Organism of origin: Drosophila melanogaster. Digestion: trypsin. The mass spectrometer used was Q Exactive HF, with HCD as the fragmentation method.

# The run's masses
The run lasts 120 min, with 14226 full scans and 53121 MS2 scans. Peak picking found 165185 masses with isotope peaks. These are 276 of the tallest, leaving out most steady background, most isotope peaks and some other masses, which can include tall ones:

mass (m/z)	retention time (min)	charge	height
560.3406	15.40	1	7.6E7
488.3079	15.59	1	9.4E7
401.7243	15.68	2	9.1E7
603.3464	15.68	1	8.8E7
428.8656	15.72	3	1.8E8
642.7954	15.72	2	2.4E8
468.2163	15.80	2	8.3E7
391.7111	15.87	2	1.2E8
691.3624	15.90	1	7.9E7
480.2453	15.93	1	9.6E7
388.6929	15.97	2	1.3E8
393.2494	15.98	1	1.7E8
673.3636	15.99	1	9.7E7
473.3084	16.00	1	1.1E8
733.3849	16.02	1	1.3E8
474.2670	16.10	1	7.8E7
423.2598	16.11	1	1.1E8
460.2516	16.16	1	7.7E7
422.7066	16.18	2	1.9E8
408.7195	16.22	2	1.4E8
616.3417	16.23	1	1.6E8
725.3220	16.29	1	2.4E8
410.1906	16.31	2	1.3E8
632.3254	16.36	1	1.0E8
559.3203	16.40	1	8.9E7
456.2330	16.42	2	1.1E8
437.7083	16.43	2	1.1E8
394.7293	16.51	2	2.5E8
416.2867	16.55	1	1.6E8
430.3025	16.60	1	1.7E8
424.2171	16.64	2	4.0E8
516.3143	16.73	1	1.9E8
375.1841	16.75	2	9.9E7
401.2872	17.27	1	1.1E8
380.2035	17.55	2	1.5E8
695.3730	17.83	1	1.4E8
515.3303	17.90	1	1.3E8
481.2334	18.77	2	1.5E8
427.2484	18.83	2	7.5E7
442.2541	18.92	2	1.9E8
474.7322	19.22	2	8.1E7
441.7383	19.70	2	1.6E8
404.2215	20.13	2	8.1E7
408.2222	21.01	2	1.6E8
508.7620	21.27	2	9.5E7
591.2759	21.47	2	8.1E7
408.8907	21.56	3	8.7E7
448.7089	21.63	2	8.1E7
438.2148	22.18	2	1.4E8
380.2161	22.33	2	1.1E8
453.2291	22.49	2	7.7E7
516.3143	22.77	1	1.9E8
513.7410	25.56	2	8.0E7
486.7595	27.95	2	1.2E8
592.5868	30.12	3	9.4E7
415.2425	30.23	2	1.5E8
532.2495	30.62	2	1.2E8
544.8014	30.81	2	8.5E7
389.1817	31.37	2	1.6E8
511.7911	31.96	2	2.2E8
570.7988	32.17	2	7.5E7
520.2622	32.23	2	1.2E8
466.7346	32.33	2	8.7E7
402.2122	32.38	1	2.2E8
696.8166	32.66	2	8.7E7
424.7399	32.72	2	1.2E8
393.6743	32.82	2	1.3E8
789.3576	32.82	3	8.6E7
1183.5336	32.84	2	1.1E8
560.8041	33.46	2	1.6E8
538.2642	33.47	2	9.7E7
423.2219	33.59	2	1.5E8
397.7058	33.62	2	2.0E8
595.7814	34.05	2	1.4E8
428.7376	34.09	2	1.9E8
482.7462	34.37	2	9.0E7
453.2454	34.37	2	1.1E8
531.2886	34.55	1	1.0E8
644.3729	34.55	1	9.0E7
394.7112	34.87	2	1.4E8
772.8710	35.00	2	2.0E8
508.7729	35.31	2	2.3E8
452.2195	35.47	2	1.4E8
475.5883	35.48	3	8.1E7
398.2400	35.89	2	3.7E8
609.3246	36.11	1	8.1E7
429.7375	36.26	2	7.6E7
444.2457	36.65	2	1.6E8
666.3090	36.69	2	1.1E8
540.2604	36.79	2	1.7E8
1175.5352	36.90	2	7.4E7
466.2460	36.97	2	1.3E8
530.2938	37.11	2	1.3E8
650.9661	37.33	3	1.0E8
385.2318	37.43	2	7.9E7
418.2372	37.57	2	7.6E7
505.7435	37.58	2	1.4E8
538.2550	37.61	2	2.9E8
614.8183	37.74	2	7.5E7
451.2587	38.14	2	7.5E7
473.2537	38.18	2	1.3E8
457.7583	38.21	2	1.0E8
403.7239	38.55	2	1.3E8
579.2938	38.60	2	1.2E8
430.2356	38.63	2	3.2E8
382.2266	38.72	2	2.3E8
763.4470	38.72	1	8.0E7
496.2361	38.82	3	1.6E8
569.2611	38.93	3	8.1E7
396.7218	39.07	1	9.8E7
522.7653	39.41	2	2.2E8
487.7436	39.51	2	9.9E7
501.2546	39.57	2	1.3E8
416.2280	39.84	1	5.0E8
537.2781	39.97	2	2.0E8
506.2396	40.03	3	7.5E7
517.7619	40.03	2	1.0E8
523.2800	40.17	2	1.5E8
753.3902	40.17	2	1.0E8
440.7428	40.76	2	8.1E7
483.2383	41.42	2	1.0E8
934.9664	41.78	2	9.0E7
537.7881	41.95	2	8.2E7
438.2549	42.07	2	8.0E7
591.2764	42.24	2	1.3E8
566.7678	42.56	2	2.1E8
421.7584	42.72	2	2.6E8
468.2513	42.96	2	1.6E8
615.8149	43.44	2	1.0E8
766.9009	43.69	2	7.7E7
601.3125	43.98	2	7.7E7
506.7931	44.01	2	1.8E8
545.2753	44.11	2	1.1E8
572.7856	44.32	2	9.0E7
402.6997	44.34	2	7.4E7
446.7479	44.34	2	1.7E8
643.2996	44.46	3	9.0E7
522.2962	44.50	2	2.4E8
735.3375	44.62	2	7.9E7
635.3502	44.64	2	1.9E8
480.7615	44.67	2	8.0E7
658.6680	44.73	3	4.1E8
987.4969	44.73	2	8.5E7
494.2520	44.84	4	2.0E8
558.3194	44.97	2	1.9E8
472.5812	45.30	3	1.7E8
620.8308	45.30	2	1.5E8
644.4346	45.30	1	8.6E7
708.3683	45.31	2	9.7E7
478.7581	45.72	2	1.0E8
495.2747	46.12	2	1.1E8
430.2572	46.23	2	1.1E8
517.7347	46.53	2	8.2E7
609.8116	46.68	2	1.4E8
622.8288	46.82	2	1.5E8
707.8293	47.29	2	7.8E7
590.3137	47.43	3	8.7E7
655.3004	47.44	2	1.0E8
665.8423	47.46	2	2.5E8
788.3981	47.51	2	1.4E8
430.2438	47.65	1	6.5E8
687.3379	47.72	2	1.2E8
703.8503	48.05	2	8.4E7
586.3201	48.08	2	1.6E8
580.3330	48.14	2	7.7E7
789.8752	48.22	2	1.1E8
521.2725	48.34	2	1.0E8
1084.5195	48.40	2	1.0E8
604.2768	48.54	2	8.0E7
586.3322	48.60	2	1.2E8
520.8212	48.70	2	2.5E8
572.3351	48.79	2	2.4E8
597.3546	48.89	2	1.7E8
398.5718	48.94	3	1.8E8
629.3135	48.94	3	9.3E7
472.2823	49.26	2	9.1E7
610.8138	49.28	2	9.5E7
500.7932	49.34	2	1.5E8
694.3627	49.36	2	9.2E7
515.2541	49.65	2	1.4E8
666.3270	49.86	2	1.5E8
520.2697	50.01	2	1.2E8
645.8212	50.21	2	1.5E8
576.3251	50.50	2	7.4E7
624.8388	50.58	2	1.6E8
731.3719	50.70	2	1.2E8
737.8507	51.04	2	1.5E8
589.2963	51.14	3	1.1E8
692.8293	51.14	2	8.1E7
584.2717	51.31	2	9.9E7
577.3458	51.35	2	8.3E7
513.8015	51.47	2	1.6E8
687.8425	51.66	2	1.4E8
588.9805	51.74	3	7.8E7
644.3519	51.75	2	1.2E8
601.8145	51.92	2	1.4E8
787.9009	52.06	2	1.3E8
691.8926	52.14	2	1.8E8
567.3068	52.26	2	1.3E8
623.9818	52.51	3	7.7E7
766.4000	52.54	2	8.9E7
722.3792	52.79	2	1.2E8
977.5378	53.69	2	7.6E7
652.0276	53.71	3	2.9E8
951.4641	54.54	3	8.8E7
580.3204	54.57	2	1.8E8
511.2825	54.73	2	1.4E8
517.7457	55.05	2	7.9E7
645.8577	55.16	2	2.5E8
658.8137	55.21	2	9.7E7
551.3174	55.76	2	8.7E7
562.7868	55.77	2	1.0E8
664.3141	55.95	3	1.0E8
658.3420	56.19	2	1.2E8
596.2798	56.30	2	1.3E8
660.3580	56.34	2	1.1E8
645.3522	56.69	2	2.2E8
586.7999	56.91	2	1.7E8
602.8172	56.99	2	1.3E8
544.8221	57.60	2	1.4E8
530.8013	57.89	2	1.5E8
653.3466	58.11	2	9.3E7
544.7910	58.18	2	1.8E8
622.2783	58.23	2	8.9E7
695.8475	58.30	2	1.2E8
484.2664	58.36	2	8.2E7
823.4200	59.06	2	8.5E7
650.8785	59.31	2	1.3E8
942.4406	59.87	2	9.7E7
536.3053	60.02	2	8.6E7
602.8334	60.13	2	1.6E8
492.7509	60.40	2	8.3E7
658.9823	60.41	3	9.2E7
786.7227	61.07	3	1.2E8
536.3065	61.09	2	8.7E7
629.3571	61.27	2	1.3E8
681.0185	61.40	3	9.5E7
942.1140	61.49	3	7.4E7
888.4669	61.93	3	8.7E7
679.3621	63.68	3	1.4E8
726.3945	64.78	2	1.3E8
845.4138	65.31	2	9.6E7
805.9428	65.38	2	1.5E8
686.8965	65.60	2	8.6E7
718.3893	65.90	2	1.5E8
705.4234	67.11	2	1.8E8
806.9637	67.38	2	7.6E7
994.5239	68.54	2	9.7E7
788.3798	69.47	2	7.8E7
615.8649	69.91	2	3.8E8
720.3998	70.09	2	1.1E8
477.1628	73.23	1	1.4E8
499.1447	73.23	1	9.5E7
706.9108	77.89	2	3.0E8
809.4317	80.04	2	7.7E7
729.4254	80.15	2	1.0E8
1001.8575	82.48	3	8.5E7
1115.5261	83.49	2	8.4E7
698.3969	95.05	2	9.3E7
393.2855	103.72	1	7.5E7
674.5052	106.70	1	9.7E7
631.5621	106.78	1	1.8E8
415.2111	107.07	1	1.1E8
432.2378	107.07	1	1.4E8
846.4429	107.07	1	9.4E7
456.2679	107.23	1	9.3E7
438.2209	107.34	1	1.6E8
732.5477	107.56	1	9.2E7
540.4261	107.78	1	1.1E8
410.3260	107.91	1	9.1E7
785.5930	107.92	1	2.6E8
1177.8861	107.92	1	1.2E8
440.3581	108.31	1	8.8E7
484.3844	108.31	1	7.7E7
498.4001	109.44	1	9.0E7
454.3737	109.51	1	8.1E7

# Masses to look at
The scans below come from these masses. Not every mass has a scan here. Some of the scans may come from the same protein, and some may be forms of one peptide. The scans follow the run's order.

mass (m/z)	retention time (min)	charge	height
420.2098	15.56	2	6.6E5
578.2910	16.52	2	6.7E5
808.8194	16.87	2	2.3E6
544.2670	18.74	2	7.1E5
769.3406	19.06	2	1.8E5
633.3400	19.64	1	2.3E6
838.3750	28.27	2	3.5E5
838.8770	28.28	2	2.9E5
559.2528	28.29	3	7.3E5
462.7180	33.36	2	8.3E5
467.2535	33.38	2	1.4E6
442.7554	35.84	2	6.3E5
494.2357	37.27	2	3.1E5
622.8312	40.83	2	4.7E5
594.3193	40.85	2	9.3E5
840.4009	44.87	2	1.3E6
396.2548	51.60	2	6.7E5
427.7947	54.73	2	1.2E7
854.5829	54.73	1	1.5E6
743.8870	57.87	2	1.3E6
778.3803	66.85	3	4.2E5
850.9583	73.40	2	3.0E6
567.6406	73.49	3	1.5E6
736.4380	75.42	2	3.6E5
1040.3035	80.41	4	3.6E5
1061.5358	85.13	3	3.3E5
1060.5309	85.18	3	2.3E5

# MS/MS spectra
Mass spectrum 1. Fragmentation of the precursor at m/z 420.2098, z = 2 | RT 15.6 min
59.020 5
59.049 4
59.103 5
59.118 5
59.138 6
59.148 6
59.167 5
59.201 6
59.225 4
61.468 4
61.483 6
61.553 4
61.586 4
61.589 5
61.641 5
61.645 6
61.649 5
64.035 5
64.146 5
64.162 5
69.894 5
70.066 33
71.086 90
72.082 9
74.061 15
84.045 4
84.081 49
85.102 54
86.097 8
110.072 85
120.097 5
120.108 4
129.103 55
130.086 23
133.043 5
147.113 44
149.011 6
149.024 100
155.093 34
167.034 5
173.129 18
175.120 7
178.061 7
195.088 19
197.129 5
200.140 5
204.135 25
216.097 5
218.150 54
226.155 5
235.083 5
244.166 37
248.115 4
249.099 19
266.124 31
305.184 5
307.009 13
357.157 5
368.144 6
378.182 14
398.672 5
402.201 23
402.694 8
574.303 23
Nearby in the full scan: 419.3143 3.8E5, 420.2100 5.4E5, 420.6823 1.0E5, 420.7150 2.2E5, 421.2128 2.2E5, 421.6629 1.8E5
Proposed peptides:
  HQPVC(cam)AK (prob. 55%)
  another sequence or form (prob. 45%)
From: MOG interacting and ectopic P-granules protein 1 (CG42245-RA, Q3KN57), if the peptide is right
Marked peaks: 70.066: imm. P; 72.082: imm. V; 84.045: imm. Q-NH3; 84.081: imm. K-NH3; 110.072: imm. H; 129.103: y1-H2O; 130.086: y1-NH3; 133.043: imm. C(cam); 147.113: y1; 200.140: y2-H2O; 218.150: y2; 248.115: b2-H2O; 249.099: b2-NH3; 266.124: b2; 357.157: PVC(cam) internal; 378.182: y3; 574.303: y5

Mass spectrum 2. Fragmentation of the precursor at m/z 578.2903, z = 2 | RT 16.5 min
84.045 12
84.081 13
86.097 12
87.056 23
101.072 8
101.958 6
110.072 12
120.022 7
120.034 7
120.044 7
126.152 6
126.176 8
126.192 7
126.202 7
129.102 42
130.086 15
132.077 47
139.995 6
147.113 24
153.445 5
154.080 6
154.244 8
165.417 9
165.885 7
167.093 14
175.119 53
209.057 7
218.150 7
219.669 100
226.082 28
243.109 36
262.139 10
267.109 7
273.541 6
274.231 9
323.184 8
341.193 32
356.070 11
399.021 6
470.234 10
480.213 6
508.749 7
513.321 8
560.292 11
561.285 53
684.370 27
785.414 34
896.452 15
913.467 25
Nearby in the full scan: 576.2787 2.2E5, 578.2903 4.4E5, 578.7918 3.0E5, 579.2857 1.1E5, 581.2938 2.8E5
Proposed peptides:
  NQQTTIEH(cam)K (prob. 75%)
  another sequence or form (prob. 25%)
From: Small ribosomal subunit protein eS7 (RpS7, Q9VA91), if the peptide is right
Marked peaks: 84.045: imm. E-H2O; 84.081: imm. K-NH3; 86.097: imm. L/I; 87.056: a1; 101.072: imm. Q; 110.072: imm. H; 129.102: y1-H2O; 130.086: y1-NH3; 147.113: y1; 226.082: b2-NH3; 243.109: b2; 323.184: y2-H2O; 341.193: y2; 470.234: y3; 684.370: y5; 785.414: y6; 896.452: y7-NH3; 913.467: y7

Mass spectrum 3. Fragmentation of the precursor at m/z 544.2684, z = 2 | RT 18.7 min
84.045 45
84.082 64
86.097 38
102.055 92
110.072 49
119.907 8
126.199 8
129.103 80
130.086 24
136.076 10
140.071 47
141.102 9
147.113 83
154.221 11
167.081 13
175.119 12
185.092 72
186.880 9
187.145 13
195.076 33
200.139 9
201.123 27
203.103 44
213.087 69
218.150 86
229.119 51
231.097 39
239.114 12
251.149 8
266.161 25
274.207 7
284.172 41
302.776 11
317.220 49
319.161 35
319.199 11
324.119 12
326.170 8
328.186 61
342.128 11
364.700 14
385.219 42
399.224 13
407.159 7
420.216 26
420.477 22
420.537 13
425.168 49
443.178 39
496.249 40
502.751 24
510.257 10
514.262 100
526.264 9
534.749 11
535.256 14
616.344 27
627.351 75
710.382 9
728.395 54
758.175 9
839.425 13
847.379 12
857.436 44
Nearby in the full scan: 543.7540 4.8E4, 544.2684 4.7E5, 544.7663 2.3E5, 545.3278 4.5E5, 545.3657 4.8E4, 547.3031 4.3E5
Proposed peptides:
  ETETIETHK (prob. 99%)
From: Bifunctional lysine-specific demethylase and histidyl-hydroxylase NO66 (NO66, Q7K4H4)
Marked peaks: 84.045: imm. E-H2O; 84.082: imm. K-NH3; 86.097: imm. L/I; 102.055: a1; 110.072: imm. H; 129.103: y1-H2O; 130.086: y1-NH3; 147.113: y1; 203.103: a2; 213.087: b2-H2O; 231.097: b2; 239.114: TH internal; 266.161: y2-H2O; 284.172: y2; 342.128: b3-H2O; 364.700: y6^2+; 385.219: y3; 420.216: y7-H2O^2+; 443.178: b4-H2O; 496.249: y4-H2O; 514.262: y4; 535.256: parent-H2O^2+; 627.351: y5; 710.382: y6-H2O; 728.395: y6; 839.425: y7-H2O; 857.436: y7

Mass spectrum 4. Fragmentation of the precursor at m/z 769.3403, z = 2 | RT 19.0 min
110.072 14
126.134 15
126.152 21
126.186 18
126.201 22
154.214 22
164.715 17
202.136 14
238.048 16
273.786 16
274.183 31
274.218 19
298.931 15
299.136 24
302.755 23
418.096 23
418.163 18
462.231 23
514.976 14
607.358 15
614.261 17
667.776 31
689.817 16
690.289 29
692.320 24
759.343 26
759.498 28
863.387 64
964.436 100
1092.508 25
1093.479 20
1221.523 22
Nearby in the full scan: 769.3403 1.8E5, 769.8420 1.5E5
Proposed peptides:
  TGGTEQTGNTETGER (prob. 90%)
From: AT19571p (PPYR1, Q9VXX1)
Marked peaks: 299.136: b4-H2O; 462.231: y4; 692.320: y6; 863.387: y8; 964.436: y9; 1092.508: y10; 1221.523: y11

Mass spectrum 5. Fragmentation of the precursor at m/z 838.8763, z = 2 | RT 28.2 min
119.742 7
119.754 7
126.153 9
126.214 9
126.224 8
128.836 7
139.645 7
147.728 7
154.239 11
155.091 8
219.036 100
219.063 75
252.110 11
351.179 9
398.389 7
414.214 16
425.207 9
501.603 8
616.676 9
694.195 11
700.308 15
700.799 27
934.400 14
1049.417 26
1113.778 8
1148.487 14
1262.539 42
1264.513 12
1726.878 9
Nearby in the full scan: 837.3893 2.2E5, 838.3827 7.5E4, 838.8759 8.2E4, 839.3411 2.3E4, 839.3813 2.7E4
Proposed peptides:
  YLHNVDSNSNNNER isolated at M+1 (prob. 90%)
From: peptidylamidoglycolate lyase (Pal1, A0A0B4LF14)
Marked peaks: 351.179: HNV internal; 414.214: b3; 700.308: y12^2+; 934.400: y8; 1049.417: y9; 1148.487: y10; 1262.539: y11

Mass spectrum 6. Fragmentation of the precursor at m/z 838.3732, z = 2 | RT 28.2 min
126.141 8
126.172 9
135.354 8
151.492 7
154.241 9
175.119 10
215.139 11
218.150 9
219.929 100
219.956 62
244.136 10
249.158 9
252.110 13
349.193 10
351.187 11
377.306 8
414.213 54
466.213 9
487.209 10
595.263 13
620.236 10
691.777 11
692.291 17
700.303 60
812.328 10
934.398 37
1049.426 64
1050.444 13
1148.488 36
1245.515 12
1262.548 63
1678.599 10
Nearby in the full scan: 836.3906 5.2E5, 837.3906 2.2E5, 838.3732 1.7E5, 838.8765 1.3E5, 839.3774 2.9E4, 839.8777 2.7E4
Proposed peptides:
  YLHNVDSNSNNNER (prob. 90%)
From: peptidylamidoglycolate lyase (Pal1, A0A0B4LF14)
Marked peaks: 175.119: y1; 249.158: a2; 252.110: HN internal; 414.213: b3; 691.777: y12-NH3^2+; 700.303: y12^2+; 934.398: y8; 1049.426: y9; 1148.488: y10; 1245.515: y11-NH3; 1262.548: y11

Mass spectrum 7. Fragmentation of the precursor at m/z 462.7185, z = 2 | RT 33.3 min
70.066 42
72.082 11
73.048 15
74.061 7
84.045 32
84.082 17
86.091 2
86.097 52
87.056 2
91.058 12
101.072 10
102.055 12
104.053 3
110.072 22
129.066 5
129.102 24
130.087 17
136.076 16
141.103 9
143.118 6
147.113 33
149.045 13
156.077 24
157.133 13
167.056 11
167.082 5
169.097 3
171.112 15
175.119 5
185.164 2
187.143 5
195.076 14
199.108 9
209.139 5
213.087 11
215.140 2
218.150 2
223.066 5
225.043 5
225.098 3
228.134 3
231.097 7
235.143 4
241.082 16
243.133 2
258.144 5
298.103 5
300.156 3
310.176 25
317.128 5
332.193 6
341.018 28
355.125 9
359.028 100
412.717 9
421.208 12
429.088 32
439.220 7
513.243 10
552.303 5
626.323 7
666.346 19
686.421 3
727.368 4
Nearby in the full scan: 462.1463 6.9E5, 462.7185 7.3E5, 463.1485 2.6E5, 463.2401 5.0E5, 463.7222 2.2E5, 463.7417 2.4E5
Proposed peptides:
  EEGGLEYK (prob. 99%)
From: Coatomer subunit gamma (gammaCOP, Q8I0G5)
Marked peaks: 84.045: imm. E-H2O; 84.082: imm. K-NH3; 86.097: imm. L/I; 102.055: a1; 129.102: y1-H2O; 130.087: y1-NH3; 136.076: imm. Y; 147.113: y1; 228.134: GGL internal; 231.097: a2; 241.082: b2-H2O; 298.103: b3-H2O; 300.156: GLE internal; 310.176: y2; 355.125: b4-H2O; 421.208: y3-H2O; 439.220: y3; 552.303: y4; 666.346: y6

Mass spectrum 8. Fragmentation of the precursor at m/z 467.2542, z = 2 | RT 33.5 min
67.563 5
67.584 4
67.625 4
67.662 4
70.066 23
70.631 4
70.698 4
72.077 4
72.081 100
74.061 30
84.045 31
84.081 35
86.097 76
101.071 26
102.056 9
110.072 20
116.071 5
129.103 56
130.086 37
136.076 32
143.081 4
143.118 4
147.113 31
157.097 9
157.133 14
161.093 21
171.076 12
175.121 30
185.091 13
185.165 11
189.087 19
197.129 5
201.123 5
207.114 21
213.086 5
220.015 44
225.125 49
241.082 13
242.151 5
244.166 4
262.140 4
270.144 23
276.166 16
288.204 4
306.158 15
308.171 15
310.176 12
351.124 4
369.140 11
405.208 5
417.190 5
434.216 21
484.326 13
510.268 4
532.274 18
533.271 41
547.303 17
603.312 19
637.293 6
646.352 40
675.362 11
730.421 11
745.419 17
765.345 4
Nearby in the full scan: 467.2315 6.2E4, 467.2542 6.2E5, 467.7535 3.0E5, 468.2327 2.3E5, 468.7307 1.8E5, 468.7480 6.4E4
Proposed peptides:
  TSVLQETR (prob. 99%)
From: Coatomer subunit gamma (gammaCOP, Q8I0G5)
Marked peaks: 72.081: imm. V; 74.061: a1; 84.045: imm. E-H2O; 86.097: imm. L/I; 101.071: imm. Q; 102.056: imm. E; 161.093: a2; 171.076: b2-H2O; 175.121: y1; 189.087: b2; 270.144: b3-H2O; 276.166: y2; 405.208: y3; 533.271: y4; 646.352: y5; 745.419: y6

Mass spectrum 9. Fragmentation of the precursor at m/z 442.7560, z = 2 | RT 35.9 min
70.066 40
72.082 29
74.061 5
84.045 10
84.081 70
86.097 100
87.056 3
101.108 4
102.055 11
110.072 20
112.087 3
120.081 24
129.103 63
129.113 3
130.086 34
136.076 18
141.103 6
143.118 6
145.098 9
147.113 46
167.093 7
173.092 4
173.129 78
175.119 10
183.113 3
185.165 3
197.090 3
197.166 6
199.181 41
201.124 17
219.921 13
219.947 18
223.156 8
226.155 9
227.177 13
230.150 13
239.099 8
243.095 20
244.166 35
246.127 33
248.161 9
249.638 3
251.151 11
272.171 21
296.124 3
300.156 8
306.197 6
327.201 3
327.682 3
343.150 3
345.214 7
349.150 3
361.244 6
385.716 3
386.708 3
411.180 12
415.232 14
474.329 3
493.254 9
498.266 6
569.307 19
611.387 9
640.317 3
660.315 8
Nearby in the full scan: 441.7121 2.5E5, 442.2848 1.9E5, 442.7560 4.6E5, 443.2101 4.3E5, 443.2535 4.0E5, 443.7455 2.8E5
Proposed peptides:
  C(cam)IHILTK (prob. 99%)
From: Coatomer subunit gamma (gammaCOP, Q8I0G5)
Marked peaks: 74.061: imm. T; 84.081: imm. K-NH3; 86.097: imm. L/I; 101.108: imm. K; 110.072: imm. H; 129.103: y1-H2O; 130.086: y1-NH3; 147.113: y1; 230.150: y2-H2O; 246.127: a2; 248.161: y2; 306.197: y5^2+; 361.244: y3; 411.180: b3; 474.329: y4; 611.387: y5

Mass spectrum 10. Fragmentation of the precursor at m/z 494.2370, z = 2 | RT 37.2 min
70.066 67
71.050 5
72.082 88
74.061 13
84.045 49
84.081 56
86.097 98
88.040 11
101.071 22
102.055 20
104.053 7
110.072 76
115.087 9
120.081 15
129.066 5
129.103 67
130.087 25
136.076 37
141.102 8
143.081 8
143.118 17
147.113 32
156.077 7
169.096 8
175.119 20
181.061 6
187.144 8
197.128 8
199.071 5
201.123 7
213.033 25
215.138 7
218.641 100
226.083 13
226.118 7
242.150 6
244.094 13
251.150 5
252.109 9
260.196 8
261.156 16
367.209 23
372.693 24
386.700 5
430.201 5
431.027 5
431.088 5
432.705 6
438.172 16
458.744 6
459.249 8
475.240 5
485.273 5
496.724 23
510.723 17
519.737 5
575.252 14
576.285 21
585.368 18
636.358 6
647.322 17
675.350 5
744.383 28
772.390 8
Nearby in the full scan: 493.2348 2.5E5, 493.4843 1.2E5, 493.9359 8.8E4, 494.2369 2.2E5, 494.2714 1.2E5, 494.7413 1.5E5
Proposed peptides:
  ENPATNWR (prob. 99%)
From: Exportin-2 (Cse1, Q9XZU1)
Marked peaks: 70.066: imm. P; 74.061: imm. T; 84.045: imm. E-H2O; 102.055: a1; 175.119: y1; 226.083: b2-H2O; 244.094: b2; 372.693: y6^2+; 475.240: y3; 576.285: y4; 647.322: y5; 744.383: y6

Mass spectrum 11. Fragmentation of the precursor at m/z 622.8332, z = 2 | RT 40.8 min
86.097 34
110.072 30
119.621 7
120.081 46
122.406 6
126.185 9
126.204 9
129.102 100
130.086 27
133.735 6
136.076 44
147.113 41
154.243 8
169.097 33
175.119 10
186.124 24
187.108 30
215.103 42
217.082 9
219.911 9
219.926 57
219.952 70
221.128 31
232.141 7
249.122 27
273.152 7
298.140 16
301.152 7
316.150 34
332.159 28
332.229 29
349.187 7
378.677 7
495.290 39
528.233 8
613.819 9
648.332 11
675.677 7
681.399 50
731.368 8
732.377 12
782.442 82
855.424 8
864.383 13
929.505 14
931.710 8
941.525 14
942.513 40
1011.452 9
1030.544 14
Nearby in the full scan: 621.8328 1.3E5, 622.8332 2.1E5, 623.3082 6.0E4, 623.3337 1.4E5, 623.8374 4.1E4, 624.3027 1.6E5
Proposed peptides:
  VDTFTSVYK(cam)K (prob. 90%)
From: Small ribosomal subunit protein eS7 (RpS7, Q9VA91)
Marked peaks: 120.081: imm. F; 129.102: y1-H2O; 130.086: y1-NH3; 136.076: imm. Y; 147.113: y1; 187.108: a2; 215.103: b2; 217.082: DT internal; 221.128: TF-CO internal; 249.122: TF internal; 298.140: b3-H2O; 316.150: b3; 332.229: y2; 349.187: YK(cam) internal; 495.290: y3; 613.819: parent-H2O^2+; 681.399: y5; 782.442: y6; 929.505: y7

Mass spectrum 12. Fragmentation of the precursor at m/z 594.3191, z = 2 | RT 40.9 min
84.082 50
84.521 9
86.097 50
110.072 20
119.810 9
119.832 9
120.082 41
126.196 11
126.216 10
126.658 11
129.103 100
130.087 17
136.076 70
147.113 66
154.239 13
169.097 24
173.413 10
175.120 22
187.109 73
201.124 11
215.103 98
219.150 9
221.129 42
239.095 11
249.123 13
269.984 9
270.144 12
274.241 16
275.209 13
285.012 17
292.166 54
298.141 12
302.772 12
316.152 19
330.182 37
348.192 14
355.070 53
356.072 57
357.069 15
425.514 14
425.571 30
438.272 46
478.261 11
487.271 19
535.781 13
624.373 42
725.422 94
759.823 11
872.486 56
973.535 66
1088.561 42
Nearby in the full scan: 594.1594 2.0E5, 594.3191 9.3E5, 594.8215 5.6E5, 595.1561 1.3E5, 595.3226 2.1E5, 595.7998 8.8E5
Compared with scan 11, the neutral mass is about 57.03 Da lighter. The peaks in common include that scan's b2, b3 and y1. Moved by the same mass: scan 11's y2 to 275.209, y3 to 438.272, y5 to 624.373, y6 to 725.422, y7 to 872.486.
Proposed peptides:
  VDTFTSVYKK (prob. 99%)
From: Small ribosomal subunit protein eS7 (RpS7, Q9VA91)
Marked peaks: 84.082: imm. K-NH3; 120.082: imm. F; 129.103: y1-H2O; 130.087: y1-NH3; 136.076: imm. Y; 147.113: y1; 187.109: a2; 215.103: b2; 221.129: TF-CO internal; 249.123: TF internal; 275.209: y2; 292.166: YK internal; 298.141: b3-H2O; 316.152: b3; 438.272: y3; 478.261: y8-H2O^2+; 487.271: y8^2+; 535.781: y9-H2O^2+; 624.373: y5; 725.422: y6; 872.486: y7; 973.535: y8; 1088.561: y9

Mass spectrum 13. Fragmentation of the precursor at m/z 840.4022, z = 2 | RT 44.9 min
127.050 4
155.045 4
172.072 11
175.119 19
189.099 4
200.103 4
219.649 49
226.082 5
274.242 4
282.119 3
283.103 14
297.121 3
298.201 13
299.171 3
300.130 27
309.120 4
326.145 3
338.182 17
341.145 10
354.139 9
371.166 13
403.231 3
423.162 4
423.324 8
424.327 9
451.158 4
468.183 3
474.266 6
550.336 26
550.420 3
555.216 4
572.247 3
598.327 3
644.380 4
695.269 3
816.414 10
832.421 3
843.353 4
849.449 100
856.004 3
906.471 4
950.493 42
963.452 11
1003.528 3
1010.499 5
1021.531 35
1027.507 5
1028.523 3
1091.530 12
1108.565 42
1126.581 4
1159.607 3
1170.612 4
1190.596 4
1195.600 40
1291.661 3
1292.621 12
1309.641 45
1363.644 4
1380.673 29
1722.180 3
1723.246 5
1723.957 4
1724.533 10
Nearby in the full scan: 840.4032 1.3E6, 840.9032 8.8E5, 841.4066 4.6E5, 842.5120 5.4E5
Proposed peptides:
  GNQANSSATPSDLVYR (prob. 99%)
From: peptidylamidoglycolate lyase (Pal1, A0A0B4LF14)
Marked peaks: 155.045: b2-NH3; 172.072: b2; 175.119: y1; 200.103: QA internal; 282.119: b3-H2O; 283.103: b3-NH3; 300.130: b3; 338.182: y2; 354.139: b4-NH3; 371.166: b4; 468.183: b5-NH3; 550.336: y4; 555.216: b6-NH3; 572.247: b6; 832.421: y7-NH3; 849.449: y7; 950.493: y8; 1003.528: y9-H2O; 1021.531: y9; 1091.530: y10-NH3; 1108.565: y10; 1195.600: y11; 1292.621: y12-NH3; 1309.641: y12; 1363.644: y13-NH3; 1380.673: y13

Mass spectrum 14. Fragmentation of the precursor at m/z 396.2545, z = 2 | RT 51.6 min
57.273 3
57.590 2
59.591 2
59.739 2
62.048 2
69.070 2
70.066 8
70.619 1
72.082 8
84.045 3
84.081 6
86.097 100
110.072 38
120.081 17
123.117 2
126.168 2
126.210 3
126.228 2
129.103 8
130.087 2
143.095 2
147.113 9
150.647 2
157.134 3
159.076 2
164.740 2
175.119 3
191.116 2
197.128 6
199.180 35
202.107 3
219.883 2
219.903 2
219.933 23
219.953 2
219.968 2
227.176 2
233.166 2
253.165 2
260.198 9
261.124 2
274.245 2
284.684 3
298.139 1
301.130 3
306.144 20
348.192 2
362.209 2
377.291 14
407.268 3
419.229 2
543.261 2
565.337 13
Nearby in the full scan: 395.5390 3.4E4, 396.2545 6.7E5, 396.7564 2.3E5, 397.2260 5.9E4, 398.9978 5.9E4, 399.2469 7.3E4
Proposed peptides:
  LISAFIK (prob. 40%)
  another sequence or form (prob. 60%)
From: Exportin-2 (Cse1, Q9XZU1), if the peptide is right
Marked peaks: 84.081: imm. K-NH3; 86.097: imm. L/I; 120.081: imm. F; 129.103: y1-H2O; 130.087: y1-NH3; 147.113: y1; 159.076: SA internal; 199.180: a2; 227.176: b2; 260.198: y2; 306.144: SAF internal; 407.268: y3; 419.229: ISAF internal; 565.337: y5

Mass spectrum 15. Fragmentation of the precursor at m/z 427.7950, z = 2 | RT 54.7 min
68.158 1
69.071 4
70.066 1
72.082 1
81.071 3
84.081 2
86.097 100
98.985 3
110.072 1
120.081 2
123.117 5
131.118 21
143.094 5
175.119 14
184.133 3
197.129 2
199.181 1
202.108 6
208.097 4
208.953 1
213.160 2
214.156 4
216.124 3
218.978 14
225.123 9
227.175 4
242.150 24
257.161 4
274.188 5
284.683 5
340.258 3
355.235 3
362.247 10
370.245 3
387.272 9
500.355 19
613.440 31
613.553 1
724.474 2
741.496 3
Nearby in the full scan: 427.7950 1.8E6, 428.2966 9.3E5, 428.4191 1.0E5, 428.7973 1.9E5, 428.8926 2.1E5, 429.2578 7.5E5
Proposed peptides:
  IQIILVR (prob. 99%)
From: Small ribosomal subunit protein eS7 (RpS7, Q9VA91)
Marked peaks: 72.082: imm. V; 86.097: imm. L/I; 175.119: y1; 199.181: II-CO internal; 213.160: LV internal; 214.156: a2; 225.123: b2-NH3; 227.175: II internal; 242.150: b2; 257.161: y2-NH3; 274.188: y2; 340.258: IIL internal; 355.235: b3; 370.245: y3-NH3; 387.272: y3; 500.355: y4; 613.440: y5; 724.474: y6-NH3; 741.496: y6

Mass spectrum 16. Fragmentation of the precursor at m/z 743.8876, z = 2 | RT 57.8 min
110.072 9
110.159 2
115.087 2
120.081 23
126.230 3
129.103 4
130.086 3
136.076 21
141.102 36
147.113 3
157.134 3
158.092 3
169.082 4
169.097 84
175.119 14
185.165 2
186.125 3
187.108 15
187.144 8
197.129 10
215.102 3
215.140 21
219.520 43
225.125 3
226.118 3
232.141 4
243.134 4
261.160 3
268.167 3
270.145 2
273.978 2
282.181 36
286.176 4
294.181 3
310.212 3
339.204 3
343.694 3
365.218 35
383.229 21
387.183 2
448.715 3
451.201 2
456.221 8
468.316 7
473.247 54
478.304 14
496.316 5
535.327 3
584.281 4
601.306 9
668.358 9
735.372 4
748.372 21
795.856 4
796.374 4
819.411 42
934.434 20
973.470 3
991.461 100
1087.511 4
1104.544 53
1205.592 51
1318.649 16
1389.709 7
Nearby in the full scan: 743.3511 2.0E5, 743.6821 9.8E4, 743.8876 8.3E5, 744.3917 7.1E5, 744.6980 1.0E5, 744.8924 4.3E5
Proposed peptides:
  PALTLGDAFQPGSGR (prob. 99%)
From: peptidylamidoglycolate lyase (Pal1, A0A0B4LF14)
Marked peaks: 120.081: imm. F; 141.102: a2; 158.092: y1-NH3; 169.097: b2; 175.119: y1; 187.144: LT-CO internal; 197.129: LT-H2O internal; 215.140: LT internal; 226.118: QP internal; 232.141: y2; 268.167: ALT-H2O internal; 282.181: b3; 286.176: ALT internal; 365.218: b4-H2O; 383.229: b4; 456.221: y5-NH3; 468.316: a5; 473.247: y5; 478.304: b5-H2O; 496.316: b5; 535.327: b6-H2O; 584.281: y6-NH3; 601.306: y6; 668.358: b7; 735.372: parent-NH3^2+; 748.372: y7; 819.411: y8; 934.434: y9; 991.461: y10; 1087.511: y11-NH3; 1104.544: y11; 1205.592: y12; 1389.709: y14

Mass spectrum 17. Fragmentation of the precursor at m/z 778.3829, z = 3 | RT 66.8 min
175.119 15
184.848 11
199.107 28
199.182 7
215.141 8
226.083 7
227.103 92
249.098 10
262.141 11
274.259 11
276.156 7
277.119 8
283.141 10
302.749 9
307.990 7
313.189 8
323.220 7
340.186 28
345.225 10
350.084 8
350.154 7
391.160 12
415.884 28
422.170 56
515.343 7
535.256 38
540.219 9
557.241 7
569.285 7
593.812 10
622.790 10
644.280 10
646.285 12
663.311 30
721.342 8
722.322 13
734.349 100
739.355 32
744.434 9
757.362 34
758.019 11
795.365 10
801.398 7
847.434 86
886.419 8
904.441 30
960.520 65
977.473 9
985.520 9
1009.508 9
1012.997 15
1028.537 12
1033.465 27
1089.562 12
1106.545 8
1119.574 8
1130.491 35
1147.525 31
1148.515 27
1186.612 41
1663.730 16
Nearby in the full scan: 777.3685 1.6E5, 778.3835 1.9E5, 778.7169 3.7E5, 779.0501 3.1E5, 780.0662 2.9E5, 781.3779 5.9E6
Proposed peptides:
  QHYQSIFENPEILAQIC(cam)DK (prob. 99%)
From: Exportin-2 (Cse1, Q9XZU1)
Marked peaks: 199.107: PE-CO internal; 227.103: PE internal; 249.098: b2-NH3; 262.141: y2; 277.119: FE internal; 313.189: LAQ internal; 340.186: PEI internal; 391.160: FEN internal; 422.170: y3; 535.256: y4; 540.219: b4-NH3; 557.241: b4; 593.812: y10^2+; 622.790: b10^2+; 644.280: b5; 646.285: y5-NH3; 663.311: y5; 734.349: y6; 739.355: b6-H2O; 757.362: b6; 847.434: y7; 886.419: b7-H2O; 904.441: b7; 960.520: y8; 1033.465: b8; 1089.562: y9; 1130.491: b9-NH3; 1147.525: b9; 1186.612: y10

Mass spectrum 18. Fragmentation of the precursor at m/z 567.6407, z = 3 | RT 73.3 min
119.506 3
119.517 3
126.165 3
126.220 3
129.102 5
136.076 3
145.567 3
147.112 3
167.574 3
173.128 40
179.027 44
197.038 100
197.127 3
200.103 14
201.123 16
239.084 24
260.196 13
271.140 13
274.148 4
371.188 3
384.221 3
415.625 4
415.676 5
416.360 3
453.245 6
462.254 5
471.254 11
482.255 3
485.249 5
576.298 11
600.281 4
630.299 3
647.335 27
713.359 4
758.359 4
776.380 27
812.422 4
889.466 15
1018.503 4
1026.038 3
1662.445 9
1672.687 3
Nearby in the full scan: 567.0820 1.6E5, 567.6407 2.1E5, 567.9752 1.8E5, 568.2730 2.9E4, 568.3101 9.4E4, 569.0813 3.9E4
Proposed peptides:
  SIAQALVELEANSDLK (prob. 99%)
From: Small ribosomal subunit protein eS7 (RpS7, Q9VA91)
Marked peaks: 129.102: y1-H2O; 147.112: y1; 173.128: a2; 201.123: b2; 260.196: y2; 271.140: AQA internal; 384.221: IAQA internal; 453.245: b5-H2O; 462.254: y4; 471.254: b5; 576.298: y5; 647.335: y6; 758.359: y7-H2O; 776.380: y7; 889.466: y8; 1018.503: y9

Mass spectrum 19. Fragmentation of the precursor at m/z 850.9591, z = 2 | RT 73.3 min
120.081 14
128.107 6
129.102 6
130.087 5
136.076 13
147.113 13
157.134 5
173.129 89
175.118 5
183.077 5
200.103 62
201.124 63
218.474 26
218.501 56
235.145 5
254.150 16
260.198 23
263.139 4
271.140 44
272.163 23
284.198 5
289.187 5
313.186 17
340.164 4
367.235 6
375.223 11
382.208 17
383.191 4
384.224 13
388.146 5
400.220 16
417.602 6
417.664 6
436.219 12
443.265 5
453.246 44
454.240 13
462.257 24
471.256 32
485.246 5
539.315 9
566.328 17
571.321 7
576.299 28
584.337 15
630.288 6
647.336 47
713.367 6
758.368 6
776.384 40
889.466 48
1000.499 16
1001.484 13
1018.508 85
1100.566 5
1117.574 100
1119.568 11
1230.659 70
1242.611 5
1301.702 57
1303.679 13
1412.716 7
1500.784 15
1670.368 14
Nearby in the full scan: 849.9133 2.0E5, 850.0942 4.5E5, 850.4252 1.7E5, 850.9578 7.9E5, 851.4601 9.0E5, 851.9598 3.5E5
Same neutral mass as scan 18, in a different charge state and at about the same time. Shared peaks include scan 18's y1, y2, y4, y5, y6, y7, y8 and y9.
Proposed peptides:
  SIAQALVELEANSDLK (prob. 99%)
From: Small ribosomal subunit protein eS7 (RpS7, Q9VA91)
Marked peaks: 129.102: y1-H2O; 130.087: y1-NH3; 147.113: y1; 173.129: a2; 200.103: AQ internal; 201.124: b2; 254.150: b3-H2O; 260.198: y2; 271.140: AQA internal; 272.163: b3; 284.198: ALV internal; 313.186: IAQ internal; 375.223: y3; 382.208: b4-H2O; 383.191: b4-NH3; 384.224: IAQA internal; 388.146: ANSD internal; 400.220: b4; 443.265: a5; 453.246: b5-H2O; 462.257: y4; 471.256: b5; 566.328: b6-H2O; 576.299: y5; 584.337: b6; 647.336: y6; 758.368: y7-H2O; 776.384: y7; 889.466: y8; 1000.499: y9-H2O; 1001.484: y9-NH3; 1018.508: y9; 1117.574: y10; 1230.659: y11; 1301.702: y12; 1412.716: y13-NH3; 1500.784: y14

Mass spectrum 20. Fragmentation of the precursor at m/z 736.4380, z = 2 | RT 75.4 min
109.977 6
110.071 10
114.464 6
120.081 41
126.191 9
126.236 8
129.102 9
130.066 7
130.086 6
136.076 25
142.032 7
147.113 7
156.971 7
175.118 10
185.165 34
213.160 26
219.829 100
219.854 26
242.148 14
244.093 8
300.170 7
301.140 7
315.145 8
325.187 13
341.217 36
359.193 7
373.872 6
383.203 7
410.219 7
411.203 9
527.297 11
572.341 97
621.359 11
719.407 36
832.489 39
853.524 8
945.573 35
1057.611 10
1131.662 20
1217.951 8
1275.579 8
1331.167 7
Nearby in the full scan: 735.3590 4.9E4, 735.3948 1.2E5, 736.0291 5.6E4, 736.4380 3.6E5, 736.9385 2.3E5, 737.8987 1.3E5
Proposed peptides:
  VLQWILFPVQTK (prob. 99%)
From: Bifunctional lysine-specific demethylase and histidyl-hydroxylase NO66 (NO66, Q7K4H4)
Marked peaks: 120.081: imm. F; 129.102: y1-H2O; 130.086: y1-NH3; 147.113: y1; 185.165: a2; 213.160: b2; 242.148: LQ internal; 300.170: WI internal; 315.145: QW internal; 325.187: PVQ internal; 341.217: b3; 359.193: y3-NH3; 527.297: b4; 572.341: y5; 621.359: y10-H2O^2+; 719.407: y6; 832.489: y7; 945.573: y8; 1131.662: y9

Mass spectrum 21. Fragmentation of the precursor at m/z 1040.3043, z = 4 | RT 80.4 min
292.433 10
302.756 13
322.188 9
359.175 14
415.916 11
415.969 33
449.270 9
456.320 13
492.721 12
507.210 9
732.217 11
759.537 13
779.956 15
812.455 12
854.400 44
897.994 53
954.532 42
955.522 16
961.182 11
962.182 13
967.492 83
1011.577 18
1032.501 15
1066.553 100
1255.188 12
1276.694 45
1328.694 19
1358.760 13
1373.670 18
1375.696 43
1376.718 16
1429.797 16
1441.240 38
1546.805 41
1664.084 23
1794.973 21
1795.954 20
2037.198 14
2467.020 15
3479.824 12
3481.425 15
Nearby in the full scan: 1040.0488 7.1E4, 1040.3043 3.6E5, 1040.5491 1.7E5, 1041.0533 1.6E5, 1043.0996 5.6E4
Proposed peptides:
  HGITQTSELVPLPEFC(cam)AQQIIPELERPNINEFPVLK isolated at M+1 (prob. 50%)
  another sequence or form (prob. 50%)
From: Exportin-2 (Cse1, Q9XZU1), if the peptide is right
Marked peaks: 456.320: y4; 854.400: b8; 897.994: y15^2+; 954.532: y16^2+; 961.182: y24^3+; 967.492: b9; 1066.553: b10; 1276.694: b12; 1441.240: y24^2+; 1794.973: y15

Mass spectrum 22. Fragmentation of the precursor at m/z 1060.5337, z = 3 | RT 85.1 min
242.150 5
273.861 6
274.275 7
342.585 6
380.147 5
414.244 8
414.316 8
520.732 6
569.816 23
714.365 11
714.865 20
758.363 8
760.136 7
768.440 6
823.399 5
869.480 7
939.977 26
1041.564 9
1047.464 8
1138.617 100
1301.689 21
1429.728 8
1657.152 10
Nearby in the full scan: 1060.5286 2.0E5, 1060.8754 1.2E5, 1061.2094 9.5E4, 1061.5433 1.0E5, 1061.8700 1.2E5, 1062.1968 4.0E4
Proposed peptides:
  ANDHEGFYLLQNLLSYYPPAEIQTNLR (prob. 60%)
  another sequence or form (prob. 40%)
From: Exportin-2 (Cse1, Q9XZU1), if the peptide is right
Marked peaks: 242.150: LQ internal; 569.816: y10^2+; 758.363: b13^2+; 1041.564: y9; 1047.464: b9; 1138.617: y10; 1301.689: y11

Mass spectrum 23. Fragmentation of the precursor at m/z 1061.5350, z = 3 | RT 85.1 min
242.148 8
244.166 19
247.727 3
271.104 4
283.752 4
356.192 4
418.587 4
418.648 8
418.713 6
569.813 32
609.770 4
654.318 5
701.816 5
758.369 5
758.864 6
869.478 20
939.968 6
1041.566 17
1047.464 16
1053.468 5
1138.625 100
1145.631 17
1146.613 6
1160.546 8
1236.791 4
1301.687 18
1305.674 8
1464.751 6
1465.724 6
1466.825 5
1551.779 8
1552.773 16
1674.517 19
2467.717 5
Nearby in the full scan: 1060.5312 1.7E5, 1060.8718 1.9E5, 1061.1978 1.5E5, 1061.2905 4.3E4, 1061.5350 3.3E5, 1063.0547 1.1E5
Proposed peptides:
  ANDHEGFYLLQNLLSYYPPAEIQTNLR isolated at M+3 (prob. 90%)
From: Exportin-2 (Cse1, Q9XZU1)
Marked peaks: 242.148: LQ internal; 356.192: LQN internal; 569.813: y10^2+; 701.816: b12^2+; 758.369: b13^2+; 758.864: b13^2+ iso1; 939.968: b16^2+; 1041.566: y9; 1047.464: b9; 1138.625: y10; 1160.546: b10; 1301.687: y11; 1464.751: y12; 1551.779: y13; 1552.773: y13 iso1

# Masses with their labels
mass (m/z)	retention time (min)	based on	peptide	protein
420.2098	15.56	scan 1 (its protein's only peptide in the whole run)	HQPVC(cam)AK (uncertain)	MOG interacting and ectopic P-granules protein 1 (Q3KN57), if the peptide is right (rests on one peptide)
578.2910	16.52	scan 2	NQQTTIEH(cam)K (uncertain)	RpS7, if the peptide is right
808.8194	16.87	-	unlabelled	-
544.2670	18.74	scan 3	ETETIETHK	NO66
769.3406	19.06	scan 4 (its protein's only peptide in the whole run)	TGGTEQTGNTETGER	PPYR1 (rests on one peptide)
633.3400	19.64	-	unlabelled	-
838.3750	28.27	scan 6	YLHNVDSNSNNNER	Pal1
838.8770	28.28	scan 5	YLHNVDSNSNNNER isolated at M+1	Pal1
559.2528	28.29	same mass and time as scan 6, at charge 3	YLHNVDSNSNNNER	Pal1
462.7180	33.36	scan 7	EEGGLEYK	gammaCOP
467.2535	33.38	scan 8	TSVLQETR	gammaCOP
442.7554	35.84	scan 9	C(cam)IHILTK	gammaCOP
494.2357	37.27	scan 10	ENPATNWR	Cse1
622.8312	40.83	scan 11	VDTFTSVYK(cam)K	RpS7
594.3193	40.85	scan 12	VDTFTSVYKK	RpS7
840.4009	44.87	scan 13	GNQANSSATPSDLVYR	Pal1
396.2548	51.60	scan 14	LISAFIK (only a guess)	Cse1, if the peptide is right
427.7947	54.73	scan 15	IQIILVR	RpS7
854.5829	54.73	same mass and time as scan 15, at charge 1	IQIILVR	RpS7
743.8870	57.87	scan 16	PALTLGDAFQPGSGR	Pal1
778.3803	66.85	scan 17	QHYQSIFENPEILAQIC(cam)DK	Cse1
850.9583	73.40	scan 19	SIAQALVELEANSDLK	RpS7
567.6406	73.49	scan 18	SIAQALVELEANSDLK	RpS7
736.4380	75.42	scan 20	VLQWILFPVQTK	NO66
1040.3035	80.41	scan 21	HGITQTSELVPLPEFC(cam)AQQIIPELERPNINEFPVLK isolated at M+1 (uncertain)	Cse1, if the peptide is right
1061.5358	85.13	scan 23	ANDHEGFYLLQNLLSYYPPAEIQTNLR isolated at M+3	Cse1
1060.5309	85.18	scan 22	ANDHEGFYLLQNLLSYYPPAEIQTNLR (uncertain)	Cse1, if the peptide is right

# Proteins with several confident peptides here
- Scans 3 and 20: 2 peptides of Bifunctional lysine-specific demethylase and histidyl-hydroxylase NO66 (NO66, Q7K4H4). These scans cover residues 198-206 and 216-227 of its 653 residues.
- Scans 5, 6, 13 and 16: 3 peptides of peptidylamidoglycolate lyase (Pal1, A0A0B4LF14). These scans cover residues 41-54, 211-225 and 486-501 of its 511 residues.
- Scans 7, 8 and 9: 3 peptides of Coatomer subunit gamma (gammaCOP, Q8I0G5). These scans cover residues 30-37, 49-55 and 416-423 of its 883 residues.
- Scans 10, 17 and 23: 3 peptides of Exportin-2 (Cse1, Q9XZU1). These scans cover residues 331-349, 421-428 and 745-771 of its 975 residues. Scans 14, 21 and 22 may belong here too.
- Scans 11, 12, 15, 18 and 19: 3 peptides of Small ribosomal subunit protein eS7 (RpS7, Q9VA91). These scans cover residues 21-36, 73-79 and 168-177 of its 194 residues. Scan 2 may belong here too.